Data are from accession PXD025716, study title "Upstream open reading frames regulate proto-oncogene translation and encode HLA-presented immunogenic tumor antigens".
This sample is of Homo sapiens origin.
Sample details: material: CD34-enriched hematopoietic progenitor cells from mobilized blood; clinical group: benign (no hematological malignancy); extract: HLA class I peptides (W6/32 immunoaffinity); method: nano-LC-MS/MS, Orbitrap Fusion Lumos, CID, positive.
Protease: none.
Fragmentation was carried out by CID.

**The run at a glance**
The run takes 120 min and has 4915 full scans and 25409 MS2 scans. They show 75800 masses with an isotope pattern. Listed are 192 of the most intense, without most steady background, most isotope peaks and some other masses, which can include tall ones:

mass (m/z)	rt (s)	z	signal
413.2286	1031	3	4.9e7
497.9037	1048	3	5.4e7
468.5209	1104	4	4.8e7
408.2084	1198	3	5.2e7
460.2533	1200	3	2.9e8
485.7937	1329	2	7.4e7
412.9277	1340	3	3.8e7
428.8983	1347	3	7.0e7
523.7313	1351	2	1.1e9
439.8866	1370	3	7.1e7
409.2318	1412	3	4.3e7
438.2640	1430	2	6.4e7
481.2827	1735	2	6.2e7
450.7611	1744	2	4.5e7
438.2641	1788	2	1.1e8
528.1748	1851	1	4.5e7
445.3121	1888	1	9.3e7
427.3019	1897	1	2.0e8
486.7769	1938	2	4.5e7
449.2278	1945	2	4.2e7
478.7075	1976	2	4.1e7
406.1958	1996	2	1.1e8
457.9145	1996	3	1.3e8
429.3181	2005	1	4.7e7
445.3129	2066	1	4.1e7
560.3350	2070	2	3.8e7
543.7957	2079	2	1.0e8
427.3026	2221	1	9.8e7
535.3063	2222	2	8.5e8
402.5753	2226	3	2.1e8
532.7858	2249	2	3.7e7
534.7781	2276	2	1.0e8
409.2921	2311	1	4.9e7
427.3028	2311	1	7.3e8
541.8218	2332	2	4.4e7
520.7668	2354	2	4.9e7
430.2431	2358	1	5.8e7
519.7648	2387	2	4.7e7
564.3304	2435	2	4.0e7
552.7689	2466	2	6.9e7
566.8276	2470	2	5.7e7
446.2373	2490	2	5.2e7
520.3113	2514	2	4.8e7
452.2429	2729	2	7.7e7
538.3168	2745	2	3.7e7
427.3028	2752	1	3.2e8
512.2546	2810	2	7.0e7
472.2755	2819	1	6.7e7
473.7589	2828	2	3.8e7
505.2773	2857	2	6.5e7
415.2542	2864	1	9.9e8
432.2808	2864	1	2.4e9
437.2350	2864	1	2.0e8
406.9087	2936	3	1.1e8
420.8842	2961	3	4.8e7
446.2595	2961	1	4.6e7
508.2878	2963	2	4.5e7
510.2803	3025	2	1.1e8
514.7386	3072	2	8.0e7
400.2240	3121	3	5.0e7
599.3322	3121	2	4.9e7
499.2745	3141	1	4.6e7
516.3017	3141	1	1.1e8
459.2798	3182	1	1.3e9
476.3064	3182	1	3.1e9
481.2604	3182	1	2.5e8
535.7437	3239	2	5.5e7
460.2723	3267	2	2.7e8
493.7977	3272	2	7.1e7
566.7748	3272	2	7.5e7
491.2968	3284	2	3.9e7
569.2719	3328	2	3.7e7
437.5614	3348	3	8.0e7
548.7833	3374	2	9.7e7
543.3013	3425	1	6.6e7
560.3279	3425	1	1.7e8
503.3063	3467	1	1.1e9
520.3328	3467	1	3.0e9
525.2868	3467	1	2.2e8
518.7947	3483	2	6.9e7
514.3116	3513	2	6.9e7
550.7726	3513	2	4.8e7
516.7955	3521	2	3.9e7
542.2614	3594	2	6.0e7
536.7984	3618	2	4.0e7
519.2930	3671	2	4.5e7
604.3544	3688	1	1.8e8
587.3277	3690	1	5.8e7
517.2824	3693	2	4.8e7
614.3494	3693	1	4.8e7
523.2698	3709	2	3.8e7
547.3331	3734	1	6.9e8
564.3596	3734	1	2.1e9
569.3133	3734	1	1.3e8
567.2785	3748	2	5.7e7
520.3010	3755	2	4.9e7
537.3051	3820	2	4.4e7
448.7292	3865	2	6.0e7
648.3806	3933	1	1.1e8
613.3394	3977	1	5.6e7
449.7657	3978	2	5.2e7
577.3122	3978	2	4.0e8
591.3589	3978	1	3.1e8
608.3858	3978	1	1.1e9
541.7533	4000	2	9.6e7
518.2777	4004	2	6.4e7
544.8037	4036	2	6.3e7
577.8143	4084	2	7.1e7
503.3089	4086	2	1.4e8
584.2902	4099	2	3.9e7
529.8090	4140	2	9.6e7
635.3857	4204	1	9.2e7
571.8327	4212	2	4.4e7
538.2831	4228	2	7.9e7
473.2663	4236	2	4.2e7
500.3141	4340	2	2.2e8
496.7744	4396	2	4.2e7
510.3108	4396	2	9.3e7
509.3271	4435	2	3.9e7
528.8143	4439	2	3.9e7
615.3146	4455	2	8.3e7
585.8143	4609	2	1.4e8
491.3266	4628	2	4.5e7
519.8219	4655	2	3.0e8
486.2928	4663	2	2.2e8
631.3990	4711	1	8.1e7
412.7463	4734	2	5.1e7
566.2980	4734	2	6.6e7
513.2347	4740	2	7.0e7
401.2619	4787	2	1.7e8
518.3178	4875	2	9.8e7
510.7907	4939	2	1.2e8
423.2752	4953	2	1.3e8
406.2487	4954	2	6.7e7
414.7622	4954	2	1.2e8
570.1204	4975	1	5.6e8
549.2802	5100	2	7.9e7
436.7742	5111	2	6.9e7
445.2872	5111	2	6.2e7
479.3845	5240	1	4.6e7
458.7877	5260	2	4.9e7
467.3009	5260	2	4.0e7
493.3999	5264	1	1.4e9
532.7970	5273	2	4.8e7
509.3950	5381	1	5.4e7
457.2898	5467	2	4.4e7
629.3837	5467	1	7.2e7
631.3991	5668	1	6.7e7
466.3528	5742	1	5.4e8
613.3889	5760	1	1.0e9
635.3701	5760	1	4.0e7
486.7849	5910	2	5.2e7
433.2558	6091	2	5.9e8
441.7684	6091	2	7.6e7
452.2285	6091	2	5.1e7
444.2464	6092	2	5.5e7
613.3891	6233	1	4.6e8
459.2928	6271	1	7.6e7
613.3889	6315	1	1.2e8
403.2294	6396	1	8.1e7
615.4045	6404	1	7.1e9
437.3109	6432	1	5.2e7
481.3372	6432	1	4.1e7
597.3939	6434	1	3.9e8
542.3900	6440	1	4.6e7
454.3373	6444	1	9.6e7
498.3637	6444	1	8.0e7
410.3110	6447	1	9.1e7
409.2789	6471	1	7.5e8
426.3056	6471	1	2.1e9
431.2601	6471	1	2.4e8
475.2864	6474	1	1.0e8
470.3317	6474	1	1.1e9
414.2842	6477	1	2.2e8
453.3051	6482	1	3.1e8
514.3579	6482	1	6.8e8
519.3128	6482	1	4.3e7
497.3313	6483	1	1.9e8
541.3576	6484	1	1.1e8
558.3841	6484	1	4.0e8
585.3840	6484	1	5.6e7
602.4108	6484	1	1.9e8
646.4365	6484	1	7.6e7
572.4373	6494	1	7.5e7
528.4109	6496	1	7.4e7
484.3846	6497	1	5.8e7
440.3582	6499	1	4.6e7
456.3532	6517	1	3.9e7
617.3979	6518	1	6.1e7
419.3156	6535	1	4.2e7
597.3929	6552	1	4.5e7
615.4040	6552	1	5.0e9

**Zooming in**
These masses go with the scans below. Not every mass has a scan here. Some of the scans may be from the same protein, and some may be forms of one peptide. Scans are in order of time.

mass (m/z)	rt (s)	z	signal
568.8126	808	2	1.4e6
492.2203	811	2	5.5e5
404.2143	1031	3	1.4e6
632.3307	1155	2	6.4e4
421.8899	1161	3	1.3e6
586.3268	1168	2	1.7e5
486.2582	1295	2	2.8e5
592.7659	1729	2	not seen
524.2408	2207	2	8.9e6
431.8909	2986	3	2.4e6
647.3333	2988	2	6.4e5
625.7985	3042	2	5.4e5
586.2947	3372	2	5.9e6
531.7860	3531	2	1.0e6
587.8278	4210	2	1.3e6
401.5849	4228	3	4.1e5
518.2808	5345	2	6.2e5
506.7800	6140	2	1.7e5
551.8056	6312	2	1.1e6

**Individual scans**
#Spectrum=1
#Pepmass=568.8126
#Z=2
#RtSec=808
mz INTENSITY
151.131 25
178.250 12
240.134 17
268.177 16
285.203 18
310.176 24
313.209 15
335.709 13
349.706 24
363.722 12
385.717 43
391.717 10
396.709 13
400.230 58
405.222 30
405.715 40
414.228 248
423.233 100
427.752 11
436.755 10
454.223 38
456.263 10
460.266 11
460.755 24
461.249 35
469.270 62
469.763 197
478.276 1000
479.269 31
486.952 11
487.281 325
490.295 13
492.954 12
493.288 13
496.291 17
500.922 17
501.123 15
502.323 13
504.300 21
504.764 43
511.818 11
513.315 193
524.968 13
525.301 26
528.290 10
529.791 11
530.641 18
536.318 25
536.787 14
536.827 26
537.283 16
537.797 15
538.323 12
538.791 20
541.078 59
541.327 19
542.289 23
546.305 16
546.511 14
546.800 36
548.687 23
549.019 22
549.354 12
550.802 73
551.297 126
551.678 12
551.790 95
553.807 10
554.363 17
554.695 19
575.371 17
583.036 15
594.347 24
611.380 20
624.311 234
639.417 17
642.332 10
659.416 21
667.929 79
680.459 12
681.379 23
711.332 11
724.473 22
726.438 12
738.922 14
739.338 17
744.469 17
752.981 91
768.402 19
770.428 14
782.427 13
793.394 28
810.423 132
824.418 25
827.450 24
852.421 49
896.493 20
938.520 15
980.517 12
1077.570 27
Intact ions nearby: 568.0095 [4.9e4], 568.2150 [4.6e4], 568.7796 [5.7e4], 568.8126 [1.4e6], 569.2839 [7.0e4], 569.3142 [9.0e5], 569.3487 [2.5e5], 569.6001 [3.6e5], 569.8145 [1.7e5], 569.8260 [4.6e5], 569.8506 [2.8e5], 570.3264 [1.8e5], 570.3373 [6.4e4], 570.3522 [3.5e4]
Peak labels: y2+ = 310.176, y6+ = 711.332, y7+ = 824.418, y8+ = 980.517, b2+ = 313.209, b5+ = 611.380, b6++ = 349.706, b7+ = 827.450, b7++ = 414.228, b8++ = 478.276, b5-NH3+ = 594.347, b6-NH3+ = 681.379, b7-NH3+ = 810.423, b7-H2O++ = 405.222, b7-NH3++ = 405.715, b8-NH3+ = 938.520, b8-H2O++ = 469.270, b8-NH3++ = 469.763
Assignment: RRLANSEKY
Chance of being right: 98%
Protein: Lysine-specific demethylase 4B (KDM4B, O94953)
Probable second peptide in the scan: KRLDGRQTY (2+), giving b2+ = 285.203, b4+ = 513.315, y5+ = 624.311, b6+ = 726.438, y6+ = 739.338, y7+ = 852.421

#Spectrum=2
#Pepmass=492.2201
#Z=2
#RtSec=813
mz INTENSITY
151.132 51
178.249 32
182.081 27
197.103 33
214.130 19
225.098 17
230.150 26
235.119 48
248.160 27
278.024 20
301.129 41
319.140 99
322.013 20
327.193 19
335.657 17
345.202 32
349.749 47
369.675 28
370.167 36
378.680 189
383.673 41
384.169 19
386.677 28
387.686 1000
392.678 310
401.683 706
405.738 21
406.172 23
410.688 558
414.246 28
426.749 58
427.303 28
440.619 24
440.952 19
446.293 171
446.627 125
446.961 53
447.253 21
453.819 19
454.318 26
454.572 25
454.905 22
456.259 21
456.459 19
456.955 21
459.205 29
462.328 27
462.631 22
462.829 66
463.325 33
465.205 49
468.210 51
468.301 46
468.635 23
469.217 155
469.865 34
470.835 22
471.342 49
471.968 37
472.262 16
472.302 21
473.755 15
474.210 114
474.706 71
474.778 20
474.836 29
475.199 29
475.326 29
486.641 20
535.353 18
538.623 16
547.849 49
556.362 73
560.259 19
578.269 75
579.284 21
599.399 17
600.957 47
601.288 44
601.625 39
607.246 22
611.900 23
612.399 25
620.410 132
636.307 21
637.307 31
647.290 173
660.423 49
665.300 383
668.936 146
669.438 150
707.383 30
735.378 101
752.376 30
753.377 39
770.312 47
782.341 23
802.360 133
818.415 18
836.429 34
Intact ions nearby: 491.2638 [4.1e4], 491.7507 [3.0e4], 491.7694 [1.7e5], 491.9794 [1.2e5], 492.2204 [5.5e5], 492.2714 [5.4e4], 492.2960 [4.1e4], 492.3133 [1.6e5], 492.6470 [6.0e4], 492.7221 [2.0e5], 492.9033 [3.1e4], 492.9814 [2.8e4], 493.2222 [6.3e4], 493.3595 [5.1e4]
Peak labels: y1+ = 182.081, y2+ = 319.140, y3+ = 406.172, y6+ = 607.246, y7+ = 770.312, b2+ = 214.130, b6+ = 578.269, b7+ = 665.300, b8+ = 802.360, b8++ = 401.683, y2-H2O+ = 301.129, b2-NH3+ = 197.103, b5-NH3+ = 474.210, b6-H2O+ = 560.259, b7-H2O+ = 647.290, b8-H2O++ = 392.678, a7+ = 637.307
Assignment: GRYGGSSHY
Chance of being right: 99%
Protein: YLP motif-containing protein 1 (YLPM1, P49750)
Probable second peptide in the scan: ARSTYGVTK (2+), giving y2+ = 248.160, b5+ = 579.284, b6+ = 636.307, b7+ = 735.378, b8+ = 836.429

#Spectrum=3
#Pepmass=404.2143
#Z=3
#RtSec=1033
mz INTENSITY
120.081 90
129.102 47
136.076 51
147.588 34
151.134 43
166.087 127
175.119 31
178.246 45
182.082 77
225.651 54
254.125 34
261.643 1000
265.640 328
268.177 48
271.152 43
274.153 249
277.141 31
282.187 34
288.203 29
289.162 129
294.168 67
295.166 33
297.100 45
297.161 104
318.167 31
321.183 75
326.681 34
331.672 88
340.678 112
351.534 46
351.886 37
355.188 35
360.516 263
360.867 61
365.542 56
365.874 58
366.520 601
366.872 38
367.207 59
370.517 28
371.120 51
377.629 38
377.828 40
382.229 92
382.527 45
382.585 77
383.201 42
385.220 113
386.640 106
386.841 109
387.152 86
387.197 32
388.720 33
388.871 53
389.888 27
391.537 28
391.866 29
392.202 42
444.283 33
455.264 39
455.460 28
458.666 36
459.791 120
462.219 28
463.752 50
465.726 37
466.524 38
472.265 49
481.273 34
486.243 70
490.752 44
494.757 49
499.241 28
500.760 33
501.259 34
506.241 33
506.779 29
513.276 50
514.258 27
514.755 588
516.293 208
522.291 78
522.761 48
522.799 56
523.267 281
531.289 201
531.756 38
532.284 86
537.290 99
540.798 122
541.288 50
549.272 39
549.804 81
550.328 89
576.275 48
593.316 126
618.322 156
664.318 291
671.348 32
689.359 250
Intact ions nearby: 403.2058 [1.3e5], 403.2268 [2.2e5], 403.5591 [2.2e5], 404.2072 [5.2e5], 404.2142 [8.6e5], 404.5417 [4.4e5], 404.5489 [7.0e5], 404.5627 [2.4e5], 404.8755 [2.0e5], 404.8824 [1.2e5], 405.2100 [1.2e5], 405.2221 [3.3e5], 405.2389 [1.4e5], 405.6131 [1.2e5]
Peak labels: y2+ = 288.203, y4+ = 531.289, y5+ = 618.322, y6+ = 689.359, y9++ = 537.290, b2+ = 294.168, b2++ = 147.588, b4++ = 261.643, b5+ = 593.316, b5++ = 297.161, b6++ = 340.678, b8++ = 462.219, y3-NH3+ = 385.220, y4-H2O+ = 513.276, y4-NH3+ = 514.258, y6-H2O+ = 671.348, b2-NH3+ = 277.141, b6-H2O++ = 331.672, b9-NH3++ = 531.756
Assignment: HRLDASENRL
Chance of being right: 99%
Protein: AF4/FMR2 family member 1 (AFF1, P51825)

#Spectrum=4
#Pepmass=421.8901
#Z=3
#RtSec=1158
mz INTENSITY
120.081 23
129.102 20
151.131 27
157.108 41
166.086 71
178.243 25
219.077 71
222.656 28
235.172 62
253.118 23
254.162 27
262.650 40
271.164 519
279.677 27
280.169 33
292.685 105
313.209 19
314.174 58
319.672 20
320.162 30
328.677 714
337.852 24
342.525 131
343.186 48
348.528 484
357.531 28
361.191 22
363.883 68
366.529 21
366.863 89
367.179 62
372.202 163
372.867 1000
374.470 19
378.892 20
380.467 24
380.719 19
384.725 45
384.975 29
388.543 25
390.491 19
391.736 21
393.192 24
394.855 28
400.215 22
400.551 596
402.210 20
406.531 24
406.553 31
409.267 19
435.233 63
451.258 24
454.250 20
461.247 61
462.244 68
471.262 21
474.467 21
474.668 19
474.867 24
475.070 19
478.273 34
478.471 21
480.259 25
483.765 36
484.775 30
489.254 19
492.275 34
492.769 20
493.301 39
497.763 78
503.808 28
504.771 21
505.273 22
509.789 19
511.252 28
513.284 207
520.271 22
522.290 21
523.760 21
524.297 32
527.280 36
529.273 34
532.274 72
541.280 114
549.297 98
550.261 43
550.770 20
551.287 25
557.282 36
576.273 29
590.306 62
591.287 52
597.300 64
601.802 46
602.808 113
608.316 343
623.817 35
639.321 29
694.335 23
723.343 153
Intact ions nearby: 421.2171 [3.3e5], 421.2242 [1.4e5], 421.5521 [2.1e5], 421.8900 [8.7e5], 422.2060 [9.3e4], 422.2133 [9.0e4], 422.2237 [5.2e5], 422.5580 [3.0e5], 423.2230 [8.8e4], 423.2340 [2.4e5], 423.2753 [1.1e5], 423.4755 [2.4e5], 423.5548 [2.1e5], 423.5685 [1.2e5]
Peak labels: y1+ = 166.086, y2+ = 253.118, y4+ = 480.259, y5+ = 608.316, y6+ = 723.343, b2+ = 313.209, b2++ = 157.108, b4++ = 271.164, b5++ = 328.677, y4-H2O+ = 462.244, y5-H2O+ = 590.306, y5-NH3+ = 591.287, b3-NH3+ = 409.267, b4-NH3+ = 524.297, b4-NH3++ = 262.650, b5-NH3+ = 639.321, b5-H2O++ = 319.672, b5-NH3++ = 320.162, b8-NH3++ = 497.763, b9-NH3++ = 541.280, imm F = 120.081
Assignment: RRLDDQRASF
Chance of being right: 99%
Protein: G-protein-signaling modulator 2 (GPSM2, P81274)

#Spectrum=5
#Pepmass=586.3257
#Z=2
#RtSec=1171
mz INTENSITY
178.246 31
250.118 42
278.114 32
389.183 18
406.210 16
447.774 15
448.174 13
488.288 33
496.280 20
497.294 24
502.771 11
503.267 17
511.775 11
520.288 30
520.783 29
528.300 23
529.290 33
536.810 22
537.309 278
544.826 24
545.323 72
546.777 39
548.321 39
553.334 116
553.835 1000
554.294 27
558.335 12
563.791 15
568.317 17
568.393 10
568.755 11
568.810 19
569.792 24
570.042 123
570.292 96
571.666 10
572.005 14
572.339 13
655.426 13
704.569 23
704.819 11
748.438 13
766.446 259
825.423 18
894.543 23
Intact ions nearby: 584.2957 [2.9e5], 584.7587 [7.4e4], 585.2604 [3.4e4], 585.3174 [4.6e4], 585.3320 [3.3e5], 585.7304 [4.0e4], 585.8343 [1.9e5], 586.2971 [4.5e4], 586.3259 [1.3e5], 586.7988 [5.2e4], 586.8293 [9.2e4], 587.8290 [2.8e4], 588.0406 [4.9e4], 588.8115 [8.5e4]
Peak labels: y5+ = 572.339, y7+ = 766.446, y8+ = 894.543, y8++ = 447.774, b2+ = 278.114, b3+ = 406.210, b4+ = 503.267, b7+ = 825.423, b9++ = 520.783, y7-H2O+ = 748.438, b3-NH3+ = 389.183, b9-H2O++ = 511.775, a2+ = 250.118
Assignment: NYKPPPQKSL
Chance of being right: 99%
Protein: Rho GDP-dissociation inhibitor 2 (ARHGDIB, P52566)

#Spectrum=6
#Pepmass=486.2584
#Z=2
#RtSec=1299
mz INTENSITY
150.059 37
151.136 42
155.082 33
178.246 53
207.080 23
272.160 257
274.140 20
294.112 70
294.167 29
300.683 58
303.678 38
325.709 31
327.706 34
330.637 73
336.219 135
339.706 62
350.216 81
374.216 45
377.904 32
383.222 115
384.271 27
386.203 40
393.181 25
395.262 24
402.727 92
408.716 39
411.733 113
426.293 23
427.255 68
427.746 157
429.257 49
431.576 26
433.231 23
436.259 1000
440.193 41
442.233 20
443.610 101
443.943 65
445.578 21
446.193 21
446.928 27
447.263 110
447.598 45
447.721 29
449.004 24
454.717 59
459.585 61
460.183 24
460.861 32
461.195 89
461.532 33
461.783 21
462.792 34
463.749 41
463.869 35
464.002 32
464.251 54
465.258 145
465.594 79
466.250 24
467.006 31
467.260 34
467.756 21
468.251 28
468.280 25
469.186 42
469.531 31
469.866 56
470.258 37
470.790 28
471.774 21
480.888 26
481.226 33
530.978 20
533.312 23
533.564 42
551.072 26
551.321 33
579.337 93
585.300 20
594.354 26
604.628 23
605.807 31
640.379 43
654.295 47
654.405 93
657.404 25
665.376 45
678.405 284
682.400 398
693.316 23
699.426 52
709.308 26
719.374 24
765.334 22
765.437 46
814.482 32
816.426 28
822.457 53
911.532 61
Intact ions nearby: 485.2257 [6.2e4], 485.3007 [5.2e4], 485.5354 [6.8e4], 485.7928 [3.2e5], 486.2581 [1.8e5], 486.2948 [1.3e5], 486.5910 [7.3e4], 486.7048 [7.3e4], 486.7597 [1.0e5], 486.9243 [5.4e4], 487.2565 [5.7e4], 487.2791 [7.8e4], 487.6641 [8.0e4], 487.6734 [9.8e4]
Peak labels: y1+ = 150.059, y2+ = 207.080, y3+ = 294.112, y4+ = 393.181, b2+ = 294.167, b4+ = 466.250, b5+ = 579.337, b6+ = 678.405, b6++ = 339.706, b7+ = 765.437, b7++ = 383.222, b8+ = 822.457, b8++ = 411.733, b7-H2O++ = 374.216, b8-H2O++ = 402.727
Assignment: HRTALVSGM
Chance of being right: 99%
Protein: Toll-like receptor 2 (TLR2, O60603)
Probable second peptide in the scan: RLRSSVPGV (2+), giving y3+ = 272.160, b3+ = 426.293, b6+ = 699.426, y8+ = 814.482

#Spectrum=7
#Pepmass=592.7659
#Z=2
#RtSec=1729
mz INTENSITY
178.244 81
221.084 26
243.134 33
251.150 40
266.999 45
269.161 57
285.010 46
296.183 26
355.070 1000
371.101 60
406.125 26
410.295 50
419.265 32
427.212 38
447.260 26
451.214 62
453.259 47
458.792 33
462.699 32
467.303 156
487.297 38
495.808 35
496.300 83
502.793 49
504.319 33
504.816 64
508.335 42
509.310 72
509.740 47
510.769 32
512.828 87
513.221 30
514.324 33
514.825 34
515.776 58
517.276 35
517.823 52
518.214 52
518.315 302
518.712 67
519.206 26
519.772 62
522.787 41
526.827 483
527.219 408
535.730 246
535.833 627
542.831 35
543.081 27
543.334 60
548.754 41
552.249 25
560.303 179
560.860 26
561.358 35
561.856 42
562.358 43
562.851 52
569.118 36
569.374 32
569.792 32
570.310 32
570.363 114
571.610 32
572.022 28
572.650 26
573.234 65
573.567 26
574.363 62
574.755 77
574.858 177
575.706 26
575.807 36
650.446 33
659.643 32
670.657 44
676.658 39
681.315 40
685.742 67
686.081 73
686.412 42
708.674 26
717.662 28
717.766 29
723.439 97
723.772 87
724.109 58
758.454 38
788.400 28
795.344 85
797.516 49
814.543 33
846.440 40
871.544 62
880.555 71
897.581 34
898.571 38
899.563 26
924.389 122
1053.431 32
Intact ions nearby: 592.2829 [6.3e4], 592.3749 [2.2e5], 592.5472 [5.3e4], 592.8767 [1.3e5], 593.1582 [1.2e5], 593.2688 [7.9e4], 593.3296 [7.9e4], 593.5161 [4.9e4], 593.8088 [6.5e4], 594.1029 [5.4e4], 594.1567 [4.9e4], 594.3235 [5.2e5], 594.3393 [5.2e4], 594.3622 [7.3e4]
Peak labels: b3+ = 451.214, b6+ = 795.344, b7+ = 924.389, b7++ = 462.699, b8+ = 1053.431, b8++ = 527.219, y2-H2O+ = 243.134, b8-H2O++ = 518.214, b8-H2O++ M+1 = 518.712
Assignment: MYRSEQEEL
Chance of being right: 80%
Protein: Protein KRI1 homolog (KRI1, Q8N9T8), if the peptide is right

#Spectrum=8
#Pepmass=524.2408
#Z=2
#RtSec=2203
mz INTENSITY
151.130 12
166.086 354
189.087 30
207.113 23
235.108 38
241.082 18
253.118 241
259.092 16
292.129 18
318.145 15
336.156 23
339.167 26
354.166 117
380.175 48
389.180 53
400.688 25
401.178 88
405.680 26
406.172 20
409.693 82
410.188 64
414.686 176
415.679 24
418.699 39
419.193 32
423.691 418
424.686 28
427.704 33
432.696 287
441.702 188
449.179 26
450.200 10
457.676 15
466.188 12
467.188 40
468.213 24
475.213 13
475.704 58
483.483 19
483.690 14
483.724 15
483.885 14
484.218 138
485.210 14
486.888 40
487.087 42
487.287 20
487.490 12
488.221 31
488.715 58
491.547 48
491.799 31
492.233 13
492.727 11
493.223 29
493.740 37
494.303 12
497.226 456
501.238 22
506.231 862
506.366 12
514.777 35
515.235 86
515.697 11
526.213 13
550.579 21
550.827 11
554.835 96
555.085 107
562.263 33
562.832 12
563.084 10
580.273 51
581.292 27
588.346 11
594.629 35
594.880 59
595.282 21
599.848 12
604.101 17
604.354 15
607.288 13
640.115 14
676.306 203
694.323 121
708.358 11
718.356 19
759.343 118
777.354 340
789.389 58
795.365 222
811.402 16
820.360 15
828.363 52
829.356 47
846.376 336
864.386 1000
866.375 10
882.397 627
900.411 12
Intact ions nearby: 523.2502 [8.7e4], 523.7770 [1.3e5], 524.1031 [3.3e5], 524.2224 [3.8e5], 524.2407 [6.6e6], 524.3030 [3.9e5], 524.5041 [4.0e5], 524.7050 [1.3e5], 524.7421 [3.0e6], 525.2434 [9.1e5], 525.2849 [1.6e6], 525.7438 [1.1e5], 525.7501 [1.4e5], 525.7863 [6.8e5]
Peak labels: y1+ = 166.086, y2+ = 253.118, y3+ = 354.166, y4+ = 468.213, y5+ = 581.292, y6+ = 718.356, y7+ = 789.389, b2+ = 259.092, b4+ = 467.188, b5+ = 580.273, b7+ = 795.365, b8+ = 882.397, b8++ = 441.702, y2-H2O+ = 235.108, y3-H2O+ = 336.156, y4-H2O+ = 450.200, b2-H2O+ = 241.082, b4-H2O+ = 449.179, b5-H2O+ = 562.263, b6-H2O+ = 676.306, b7-H2O+ = 777.354, b7-H2O++ = 389.180, b8-H2O+ = 864.386, b8-H2O++ = 432.696, parent-H2O++ = 515.235, int(TS) = 189.087
Assignment: EEAHLNTSF
Chance of being right: 99%
Protein: MOB kinase activator 1A (MOB1A, Q9H8S9) (or a close relative)

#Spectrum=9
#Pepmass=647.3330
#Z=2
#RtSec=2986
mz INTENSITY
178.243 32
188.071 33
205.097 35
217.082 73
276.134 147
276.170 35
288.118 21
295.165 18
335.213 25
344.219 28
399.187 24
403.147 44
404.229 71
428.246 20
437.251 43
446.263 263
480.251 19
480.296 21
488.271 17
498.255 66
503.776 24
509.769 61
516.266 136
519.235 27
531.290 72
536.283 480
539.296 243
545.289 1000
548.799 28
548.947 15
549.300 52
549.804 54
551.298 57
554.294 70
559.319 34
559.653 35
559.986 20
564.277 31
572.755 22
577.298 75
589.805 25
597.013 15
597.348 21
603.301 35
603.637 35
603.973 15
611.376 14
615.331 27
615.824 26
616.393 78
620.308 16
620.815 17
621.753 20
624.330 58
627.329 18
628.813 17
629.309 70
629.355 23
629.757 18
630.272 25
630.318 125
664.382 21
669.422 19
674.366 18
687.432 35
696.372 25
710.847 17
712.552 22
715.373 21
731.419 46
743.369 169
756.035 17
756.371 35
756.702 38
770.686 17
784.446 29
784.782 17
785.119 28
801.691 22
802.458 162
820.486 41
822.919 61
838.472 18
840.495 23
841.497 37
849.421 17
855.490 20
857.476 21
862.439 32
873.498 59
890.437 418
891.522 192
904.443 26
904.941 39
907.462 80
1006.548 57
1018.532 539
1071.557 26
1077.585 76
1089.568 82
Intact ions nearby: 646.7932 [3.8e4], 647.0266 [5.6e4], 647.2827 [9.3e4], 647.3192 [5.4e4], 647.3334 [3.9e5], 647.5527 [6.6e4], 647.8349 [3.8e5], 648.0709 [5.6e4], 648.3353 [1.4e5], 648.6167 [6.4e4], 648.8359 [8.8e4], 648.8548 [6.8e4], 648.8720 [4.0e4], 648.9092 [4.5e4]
Peak labels: y1+ = 205.097, y2+ = 276.134, y3+ = 404.229, y4+ = 551.298, y5+ = 664.382, y6+ = 820.486, y7+ = 891.522, y7++ = 446.263, y8+ = 1006.548, y8++ = 503.776, y9+ = 1077.585, y9++ = 539.296, b2+ = 217.082, b3+ = 288.118, b4+ = 403.147, b7+ = 743.369, b8+ = 890.437, b9+ = 1018.532, b9++ = 509.769, b10+ = 1089.568, b10++ = 545.289, b10-H2O+ = 1071.557, b10-H2O++ = 536.283, a7+ = 715.373, a8+ = 862.439, int(FK) = 276.170
Assignment: SEADARIFKAW
Chance of being right: 99%
Protein: Interferon regulatory factor 7 (IRF7, Q92985)

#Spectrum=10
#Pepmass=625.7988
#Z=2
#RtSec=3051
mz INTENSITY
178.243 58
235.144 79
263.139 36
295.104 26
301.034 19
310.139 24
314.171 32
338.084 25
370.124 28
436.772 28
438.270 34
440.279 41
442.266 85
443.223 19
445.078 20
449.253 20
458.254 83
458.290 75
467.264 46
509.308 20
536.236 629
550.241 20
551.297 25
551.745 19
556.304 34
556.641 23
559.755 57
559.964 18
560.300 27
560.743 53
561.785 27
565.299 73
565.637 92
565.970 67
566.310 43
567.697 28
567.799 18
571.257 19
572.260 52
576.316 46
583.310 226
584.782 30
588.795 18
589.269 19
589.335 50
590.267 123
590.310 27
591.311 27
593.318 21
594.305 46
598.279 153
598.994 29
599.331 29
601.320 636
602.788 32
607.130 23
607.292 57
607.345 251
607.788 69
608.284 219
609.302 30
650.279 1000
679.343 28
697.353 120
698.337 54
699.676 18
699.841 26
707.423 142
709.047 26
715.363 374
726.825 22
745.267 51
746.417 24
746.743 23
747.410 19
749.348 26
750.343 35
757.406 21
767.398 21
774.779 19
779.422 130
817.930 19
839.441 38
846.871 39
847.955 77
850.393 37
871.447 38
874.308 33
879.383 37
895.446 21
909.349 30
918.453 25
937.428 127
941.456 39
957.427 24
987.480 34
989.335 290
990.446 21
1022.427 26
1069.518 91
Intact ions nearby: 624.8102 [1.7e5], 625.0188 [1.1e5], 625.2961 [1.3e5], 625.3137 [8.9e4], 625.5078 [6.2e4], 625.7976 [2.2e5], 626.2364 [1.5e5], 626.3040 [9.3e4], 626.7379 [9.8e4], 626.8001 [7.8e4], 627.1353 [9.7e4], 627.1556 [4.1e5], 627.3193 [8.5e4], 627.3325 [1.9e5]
Peak labels: y2+ = 310.139, y4+ = 536.236, y5+ = 650.279, y6+ = 749.348, y7+ = 850.393, y8+ = 937.428, b3+ = 314.171, b6+ = 601.320, b7+ = 715.363, b9+ = 941.456, b10+ = 1069.518, b6-H2O+ = 583.310, b7-H2O+ = 697.353, b7-NH3+ = 698.337
Assignment: AEISTVNPEQY
Chance of being right: 99%
Protein: Phosphatidylinositol 5-phosphate 4-kinase type-2 alpha (PIP4K2A, P48426) (or a close relative)

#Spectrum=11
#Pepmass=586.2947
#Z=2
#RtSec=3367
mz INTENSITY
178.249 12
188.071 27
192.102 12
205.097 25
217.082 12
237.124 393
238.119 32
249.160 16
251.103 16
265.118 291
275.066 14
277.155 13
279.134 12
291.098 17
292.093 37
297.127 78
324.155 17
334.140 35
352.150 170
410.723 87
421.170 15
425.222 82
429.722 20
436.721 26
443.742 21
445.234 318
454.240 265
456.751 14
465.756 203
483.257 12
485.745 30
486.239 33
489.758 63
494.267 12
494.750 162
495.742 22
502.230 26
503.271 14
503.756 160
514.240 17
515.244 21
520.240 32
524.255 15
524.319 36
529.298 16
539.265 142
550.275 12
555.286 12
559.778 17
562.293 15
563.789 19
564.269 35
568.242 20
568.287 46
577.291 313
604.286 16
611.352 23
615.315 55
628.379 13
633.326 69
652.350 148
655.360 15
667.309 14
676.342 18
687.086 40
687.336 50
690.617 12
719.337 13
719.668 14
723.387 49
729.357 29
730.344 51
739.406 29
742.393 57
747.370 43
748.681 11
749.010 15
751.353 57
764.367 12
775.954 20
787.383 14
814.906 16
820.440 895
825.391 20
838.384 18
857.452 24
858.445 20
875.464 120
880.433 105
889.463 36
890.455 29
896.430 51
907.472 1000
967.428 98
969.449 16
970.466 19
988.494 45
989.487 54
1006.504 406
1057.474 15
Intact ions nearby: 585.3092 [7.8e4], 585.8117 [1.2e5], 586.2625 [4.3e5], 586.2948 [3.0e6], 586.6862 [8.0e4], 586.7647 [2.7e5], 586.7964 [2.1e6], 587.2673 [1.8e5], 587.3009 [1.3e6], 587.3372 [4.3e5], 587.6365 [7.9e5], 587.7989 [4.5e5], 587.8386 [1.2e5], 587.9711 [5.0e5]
Peak labels: y2+ = 297.127, y3+ = 425.222, y4+ = 539.265, y5+ = 652.350, y6+ = 723.387, y7+ = 820.440, y7++ = 410.723, y8+ = 907.472, y8++ = 454.240, b2+ = 265.118, b3+ = 352.150, b5+ = 520.240, b6+ = 633.326, b7+ = 747.370, b8+ = 875.464, b9+ = 1006.504, b9++ = 503.756, y8-H2O+ = 889.463, y8-H2O++ = 445.234, b3-H2O+ = 334.140, b5-H2O+ = 502.230, b6-H2O+ = 615.315, b7-H2O+ = 729.357, b7-NH3+ = 730.344, b8-H2O+ = 857.452, b8-NH3+ = 858.445, b8-NH3++ = 429.722, b9-H2O+ = 988.494, b9-H2O++ = 494.750, a2+ = 237.124, a3+ = 324.155, parent-H2O++ = 577.291, int(YS) = 251.103, int(PALNK) = 524.319, int(PALNKM) = 655.360
Assignment: TYSPALNKMF
Chance of being right: 99%
Protein: Cellular tumor antigen p53 (TP53, P04637)

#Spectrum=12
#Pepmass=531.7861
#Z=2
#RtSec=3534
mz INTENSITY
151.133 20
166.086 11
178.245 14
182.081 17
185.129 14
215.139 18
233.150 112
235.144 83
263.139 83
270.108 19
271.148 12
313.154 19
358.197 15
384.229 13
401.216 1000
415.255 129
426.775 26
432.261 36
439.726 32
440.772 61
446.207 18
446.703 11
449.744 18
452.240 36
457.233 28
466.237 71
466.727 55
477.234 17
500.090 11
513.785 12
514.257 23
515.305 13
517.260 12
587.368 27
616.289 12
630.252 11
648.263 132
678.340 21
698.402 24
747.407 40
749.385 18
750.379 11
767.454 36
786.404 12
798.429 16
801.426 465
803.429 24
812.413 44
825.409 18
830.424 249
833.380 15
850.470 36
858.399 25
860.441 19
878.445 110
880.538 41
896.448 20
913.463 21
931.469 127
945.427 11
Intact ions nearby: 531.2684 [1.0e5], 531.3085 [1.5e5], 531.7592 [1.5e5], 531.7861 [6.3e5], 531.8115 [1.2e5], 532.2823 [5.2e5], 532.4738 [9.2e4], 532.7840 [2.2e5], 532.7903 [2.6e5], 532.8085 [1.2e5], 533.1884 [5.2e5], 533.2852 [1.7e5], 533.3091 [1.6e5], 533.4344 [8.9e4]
Peak labels: y2+ = 233.150, y6+ = 747.407, y7+ = 878.445, y7++ = 439.726, b2+ = 185.129, b5+ = 616.289, b7+ = 830.424, b8+ = 931.469, b8++ = 466.237, y2-H2O+ = 215.139, y7-H2O+ = 860.441, b7-H2O+ = 812.413, b8-H2O+ = 913.463, b8-H2O++ = 457.233
Assignment: ALMYHTITL
Chance of being right: 99%
Protein: C-terminal-binding protein 1 (CTBP1, Q13363)

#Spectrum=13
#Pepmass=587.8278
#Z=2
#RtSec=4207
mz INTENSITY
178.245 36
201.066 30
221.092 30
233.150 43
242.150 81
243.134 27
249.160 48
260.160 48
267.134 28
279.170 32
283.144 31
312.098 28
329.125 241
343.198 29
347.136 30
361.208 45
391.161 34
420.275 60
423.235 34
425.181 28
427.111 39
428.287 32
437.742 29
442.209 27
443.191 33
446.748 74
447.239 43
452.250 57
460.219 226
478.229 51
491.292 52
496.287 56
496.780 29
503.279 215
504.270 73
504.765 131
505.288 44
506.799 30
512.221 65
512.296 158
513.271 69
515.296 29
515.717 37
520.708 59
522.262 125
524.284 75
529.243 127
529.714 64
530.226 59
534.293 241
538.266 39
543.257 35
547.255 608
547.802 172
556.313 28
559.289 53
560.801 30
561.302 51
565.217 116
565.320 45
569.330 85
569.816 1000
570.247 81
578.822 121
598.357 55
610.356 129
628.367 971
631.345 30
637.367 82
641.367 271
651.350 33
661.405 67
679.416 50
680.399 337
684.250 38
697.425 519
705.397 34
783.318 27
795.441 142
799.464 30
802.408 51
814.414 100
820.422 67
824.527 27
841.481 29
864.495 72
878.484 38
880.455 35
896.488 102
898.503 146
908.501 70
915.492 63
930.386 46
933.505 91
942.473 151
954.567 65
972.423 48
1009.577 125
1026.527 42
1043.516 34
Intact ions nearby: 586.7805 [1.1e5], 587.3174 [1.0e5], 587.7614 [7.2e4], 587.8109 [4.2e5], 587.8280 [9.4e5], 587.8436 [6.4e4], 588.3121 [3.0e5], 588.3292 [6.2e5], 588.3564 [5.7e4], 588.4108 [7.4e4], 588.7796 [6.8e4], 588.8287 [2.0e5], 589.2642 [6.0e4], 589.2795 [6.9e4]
Peak labels: y2+ = 279.170, y7+ = 898.503, b6+ = 795.441, b7+ = 896.488, b8+ = 1009.577, b8++ = 505.288, b7-H2O+ = 878.484, b8-H2O++ = 496.287, b8-NH3++ = 496.780, a2+ = 249.160, parent-H2O++ = 578.822
Assignment: LYNKYITLF
Chance of being right: 55%
Protein: STAM-binding protein (STAMBP, O95630), if the peptide is right

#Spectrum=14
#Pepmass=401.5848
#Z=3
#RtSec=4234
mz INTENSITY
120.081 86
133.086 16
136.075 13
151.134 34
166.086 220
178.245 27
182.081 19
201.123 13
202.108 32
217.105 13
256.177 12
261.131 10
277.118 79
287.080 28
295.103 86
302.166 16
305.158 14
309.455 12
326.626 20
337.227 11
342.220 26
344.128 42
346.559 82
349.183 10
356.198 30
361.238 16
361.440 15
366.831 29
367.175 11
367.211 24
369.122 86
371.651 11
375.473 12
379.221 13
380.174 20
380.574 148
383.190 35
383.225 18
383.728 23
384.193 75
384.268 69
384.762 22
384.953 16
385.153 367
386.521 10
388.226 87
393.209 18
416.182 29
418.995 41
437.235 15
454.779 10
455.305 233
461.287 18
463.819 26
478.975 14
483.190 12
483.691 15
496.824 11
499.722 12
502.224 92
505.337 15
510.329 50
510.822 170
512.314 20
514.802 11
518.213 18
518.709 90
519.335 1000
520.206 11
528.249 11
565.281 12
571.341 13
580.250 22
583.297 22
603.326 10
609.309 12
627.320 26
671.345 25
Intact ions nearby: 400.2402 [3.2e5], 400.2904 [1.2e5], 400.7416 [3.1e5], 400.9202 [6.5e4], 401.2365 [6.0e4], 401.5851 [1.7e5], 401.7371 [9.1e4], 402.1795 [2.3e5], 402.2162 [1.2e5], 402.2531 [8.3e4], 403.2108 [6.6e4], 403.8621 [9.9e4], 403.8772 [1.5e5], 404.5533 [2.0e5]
Peak labels: y1+ = 166.086, b5++ = 342.220, b7++ = 455.305, b8++ = 519.335, y2-NH3+ = 277.118, b8-H2O++ = 510.329, b8-NH3++ = 510.822, imm F = 120.081
Assignment: EKRIRLLQF
Chance of being right: 30%
Close rivals: VRWKILLQF 30%
The evidence is split between these peptides.

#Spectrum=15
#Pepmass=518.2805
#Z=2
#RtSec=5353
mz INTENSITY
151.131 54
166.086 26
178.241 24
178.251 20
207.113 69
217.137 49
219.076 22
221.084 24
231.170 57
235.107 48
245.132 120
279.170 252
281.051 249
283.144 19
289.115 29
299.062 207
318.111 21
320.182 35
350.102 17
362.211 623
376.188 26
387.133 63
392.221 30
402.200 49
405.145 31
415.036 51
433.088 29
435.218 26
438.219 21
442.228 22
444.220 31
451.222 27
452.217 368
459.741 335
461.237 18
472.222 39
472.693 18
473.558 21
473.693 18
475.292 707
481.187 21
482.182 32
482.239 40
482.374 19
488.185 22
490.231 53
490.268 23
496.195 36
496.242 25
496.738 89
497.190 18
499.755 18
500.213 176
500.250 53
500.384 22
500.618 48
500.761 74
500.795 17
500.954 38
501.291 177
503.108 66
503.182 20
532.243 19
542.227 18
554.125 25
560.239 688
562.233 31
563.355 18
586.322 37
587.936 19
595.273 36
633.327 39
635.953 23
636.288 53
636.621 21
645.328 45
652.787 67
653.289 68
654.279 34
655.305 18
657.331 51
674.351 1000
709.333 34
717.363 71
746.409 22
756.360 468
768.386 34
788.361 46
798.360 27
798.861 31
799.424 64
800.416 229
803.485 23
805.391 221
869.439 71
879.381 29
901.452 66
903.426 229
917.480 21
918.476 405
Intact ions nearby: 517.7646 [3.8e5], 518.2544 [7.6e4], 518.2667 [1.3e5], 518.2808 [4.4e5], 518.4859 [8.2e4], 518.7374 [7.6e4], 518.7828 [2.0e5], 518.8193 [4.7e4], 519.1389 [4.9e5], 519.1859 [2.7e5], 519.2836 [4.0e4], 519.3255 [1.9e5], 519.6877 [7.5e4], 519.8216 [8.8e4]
Peak labels: y2+ = 231.170, y3+ = 362.211, y4+ = 475.292, b3+ = 376.188, b4+ = 490.231, b6+ = 674.351, b7+ = 805.391, b8+ = 918.476, b4-H2O+ = 472.222, b7-NH3+ = 788.361, b8-NH3+ = 901.452
Assignment: FLDNAIMIV
Chance of being right: 90%
Close rivals: FKPSDVMLV 10%
The evidence is split between these peptides.
Protein: Transmembrane protein 65 (TMEM65, Q6PI78)
Probable second peptide in the scan: SM[Oxidation]DPLPVFL (2+), giving y2+ = 279.170, b3+ = 350.102, b5+ = 560.239, b7+ = 756.360, b8+ = 903.426

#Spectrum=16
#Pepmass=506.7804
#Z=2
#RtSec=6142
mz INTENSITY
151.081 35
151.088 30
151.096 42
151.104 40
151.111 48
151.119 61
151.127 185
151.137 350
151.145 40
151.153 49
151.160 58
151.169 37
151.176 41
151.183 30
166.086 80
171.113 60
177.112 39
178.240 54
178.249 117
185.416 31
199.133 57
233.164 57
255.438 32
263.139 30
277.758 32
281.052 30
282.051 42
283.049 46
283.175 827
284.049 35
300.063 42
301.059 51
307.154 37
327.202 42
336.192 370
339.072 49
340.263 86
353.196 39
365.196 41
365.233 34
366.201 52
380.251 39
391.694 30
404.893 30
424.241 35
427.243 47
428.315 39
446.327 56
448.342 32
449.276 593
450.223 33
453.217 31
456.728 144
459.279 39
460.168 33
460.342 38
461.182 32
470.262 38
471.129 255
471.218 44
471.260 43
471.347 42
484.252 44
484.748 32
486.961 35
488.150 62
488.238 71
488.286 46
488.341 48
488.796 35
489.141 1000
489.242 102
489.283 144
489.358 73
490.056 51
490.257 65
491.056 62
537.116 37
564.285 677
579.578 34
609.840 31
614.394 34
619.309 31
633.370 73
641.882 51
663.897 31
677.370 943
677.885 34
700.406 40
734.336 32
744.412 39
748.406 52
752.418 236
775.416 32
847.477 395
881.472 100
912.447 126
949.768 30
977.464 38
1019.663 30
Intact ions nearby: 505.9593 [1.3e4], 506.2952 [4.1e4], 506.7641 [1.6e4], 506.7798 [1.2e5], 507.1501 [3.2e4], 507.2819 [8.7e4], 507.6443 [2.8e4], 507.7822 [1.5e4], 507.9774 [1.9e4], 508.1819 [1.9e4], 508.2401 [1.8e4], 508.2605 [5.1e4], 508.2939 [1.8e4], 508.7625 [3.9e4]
Peak labels: y1+ = 166.086, y3+ = 336.192, y4+ = 449.276, b2+ = 263.139, b5+ = 564.285, b6+ = 677.370, b7+ = 748.406, b8+ = 847.477
Assignment: VYMGLLAVF
Chance of being right: 99%
Protein: UDP-N-acetylglucosamine--dolichyl-phosphate N-acetylglucosaminephosphotransferase (DPAGT1, Q9H3H5)

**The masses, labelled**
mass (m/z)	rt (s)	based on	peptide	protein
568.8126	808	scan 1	RRLANSEKY	KDM4B
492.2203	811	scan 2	GRYGGSSHY	YLPM1
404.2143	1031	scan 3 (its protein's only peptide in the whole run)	HRLDASENRL	AFF1 (rests on one peptide)
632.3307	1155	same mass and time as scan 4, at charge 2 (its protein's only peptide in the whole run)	RRLDDQRASF	GPSM2 (rests on one peptide)
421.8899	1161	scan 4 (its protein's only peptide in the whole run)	RRLDDQRASF	GPSM2 (rests on one peptide)
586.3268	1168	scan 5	NYKPPPQKSL	ARHGDIB
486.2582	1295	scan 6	HRTALVSGM	TLR2
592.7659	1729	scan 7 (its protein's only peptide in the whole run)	MYRSEQEEL (uncertain)	KRI1, if the peptide is right (rests on one peptide)
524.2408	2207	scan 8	EEAHLNTSF	MOB1A (or a close relative)
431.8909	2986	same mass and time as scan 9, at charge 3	SEADARIFKAW	IRF7
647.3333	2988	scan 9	SEADARIFKAW	IRF7
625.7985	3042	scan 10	AEISTVNPEQY	PIP4K2A (or a close relative)
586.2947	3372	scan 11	TYSPALNKMF	TP53
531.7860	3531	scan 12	ALMYHTITL	CTBP1
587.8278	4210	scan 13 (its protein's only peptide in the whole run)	LYNKYITLF (uncertain)	STAMBP, if the peptide is right (rests on one peptide)
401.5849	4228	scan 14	EKRIRLLQF (only a guess)	-
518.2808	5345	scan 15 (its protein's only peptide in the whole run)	FLDNAIMIV	TMEM65 (rests on one peptide)
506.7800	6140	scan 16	VYMGLLAVF	DPAGT1
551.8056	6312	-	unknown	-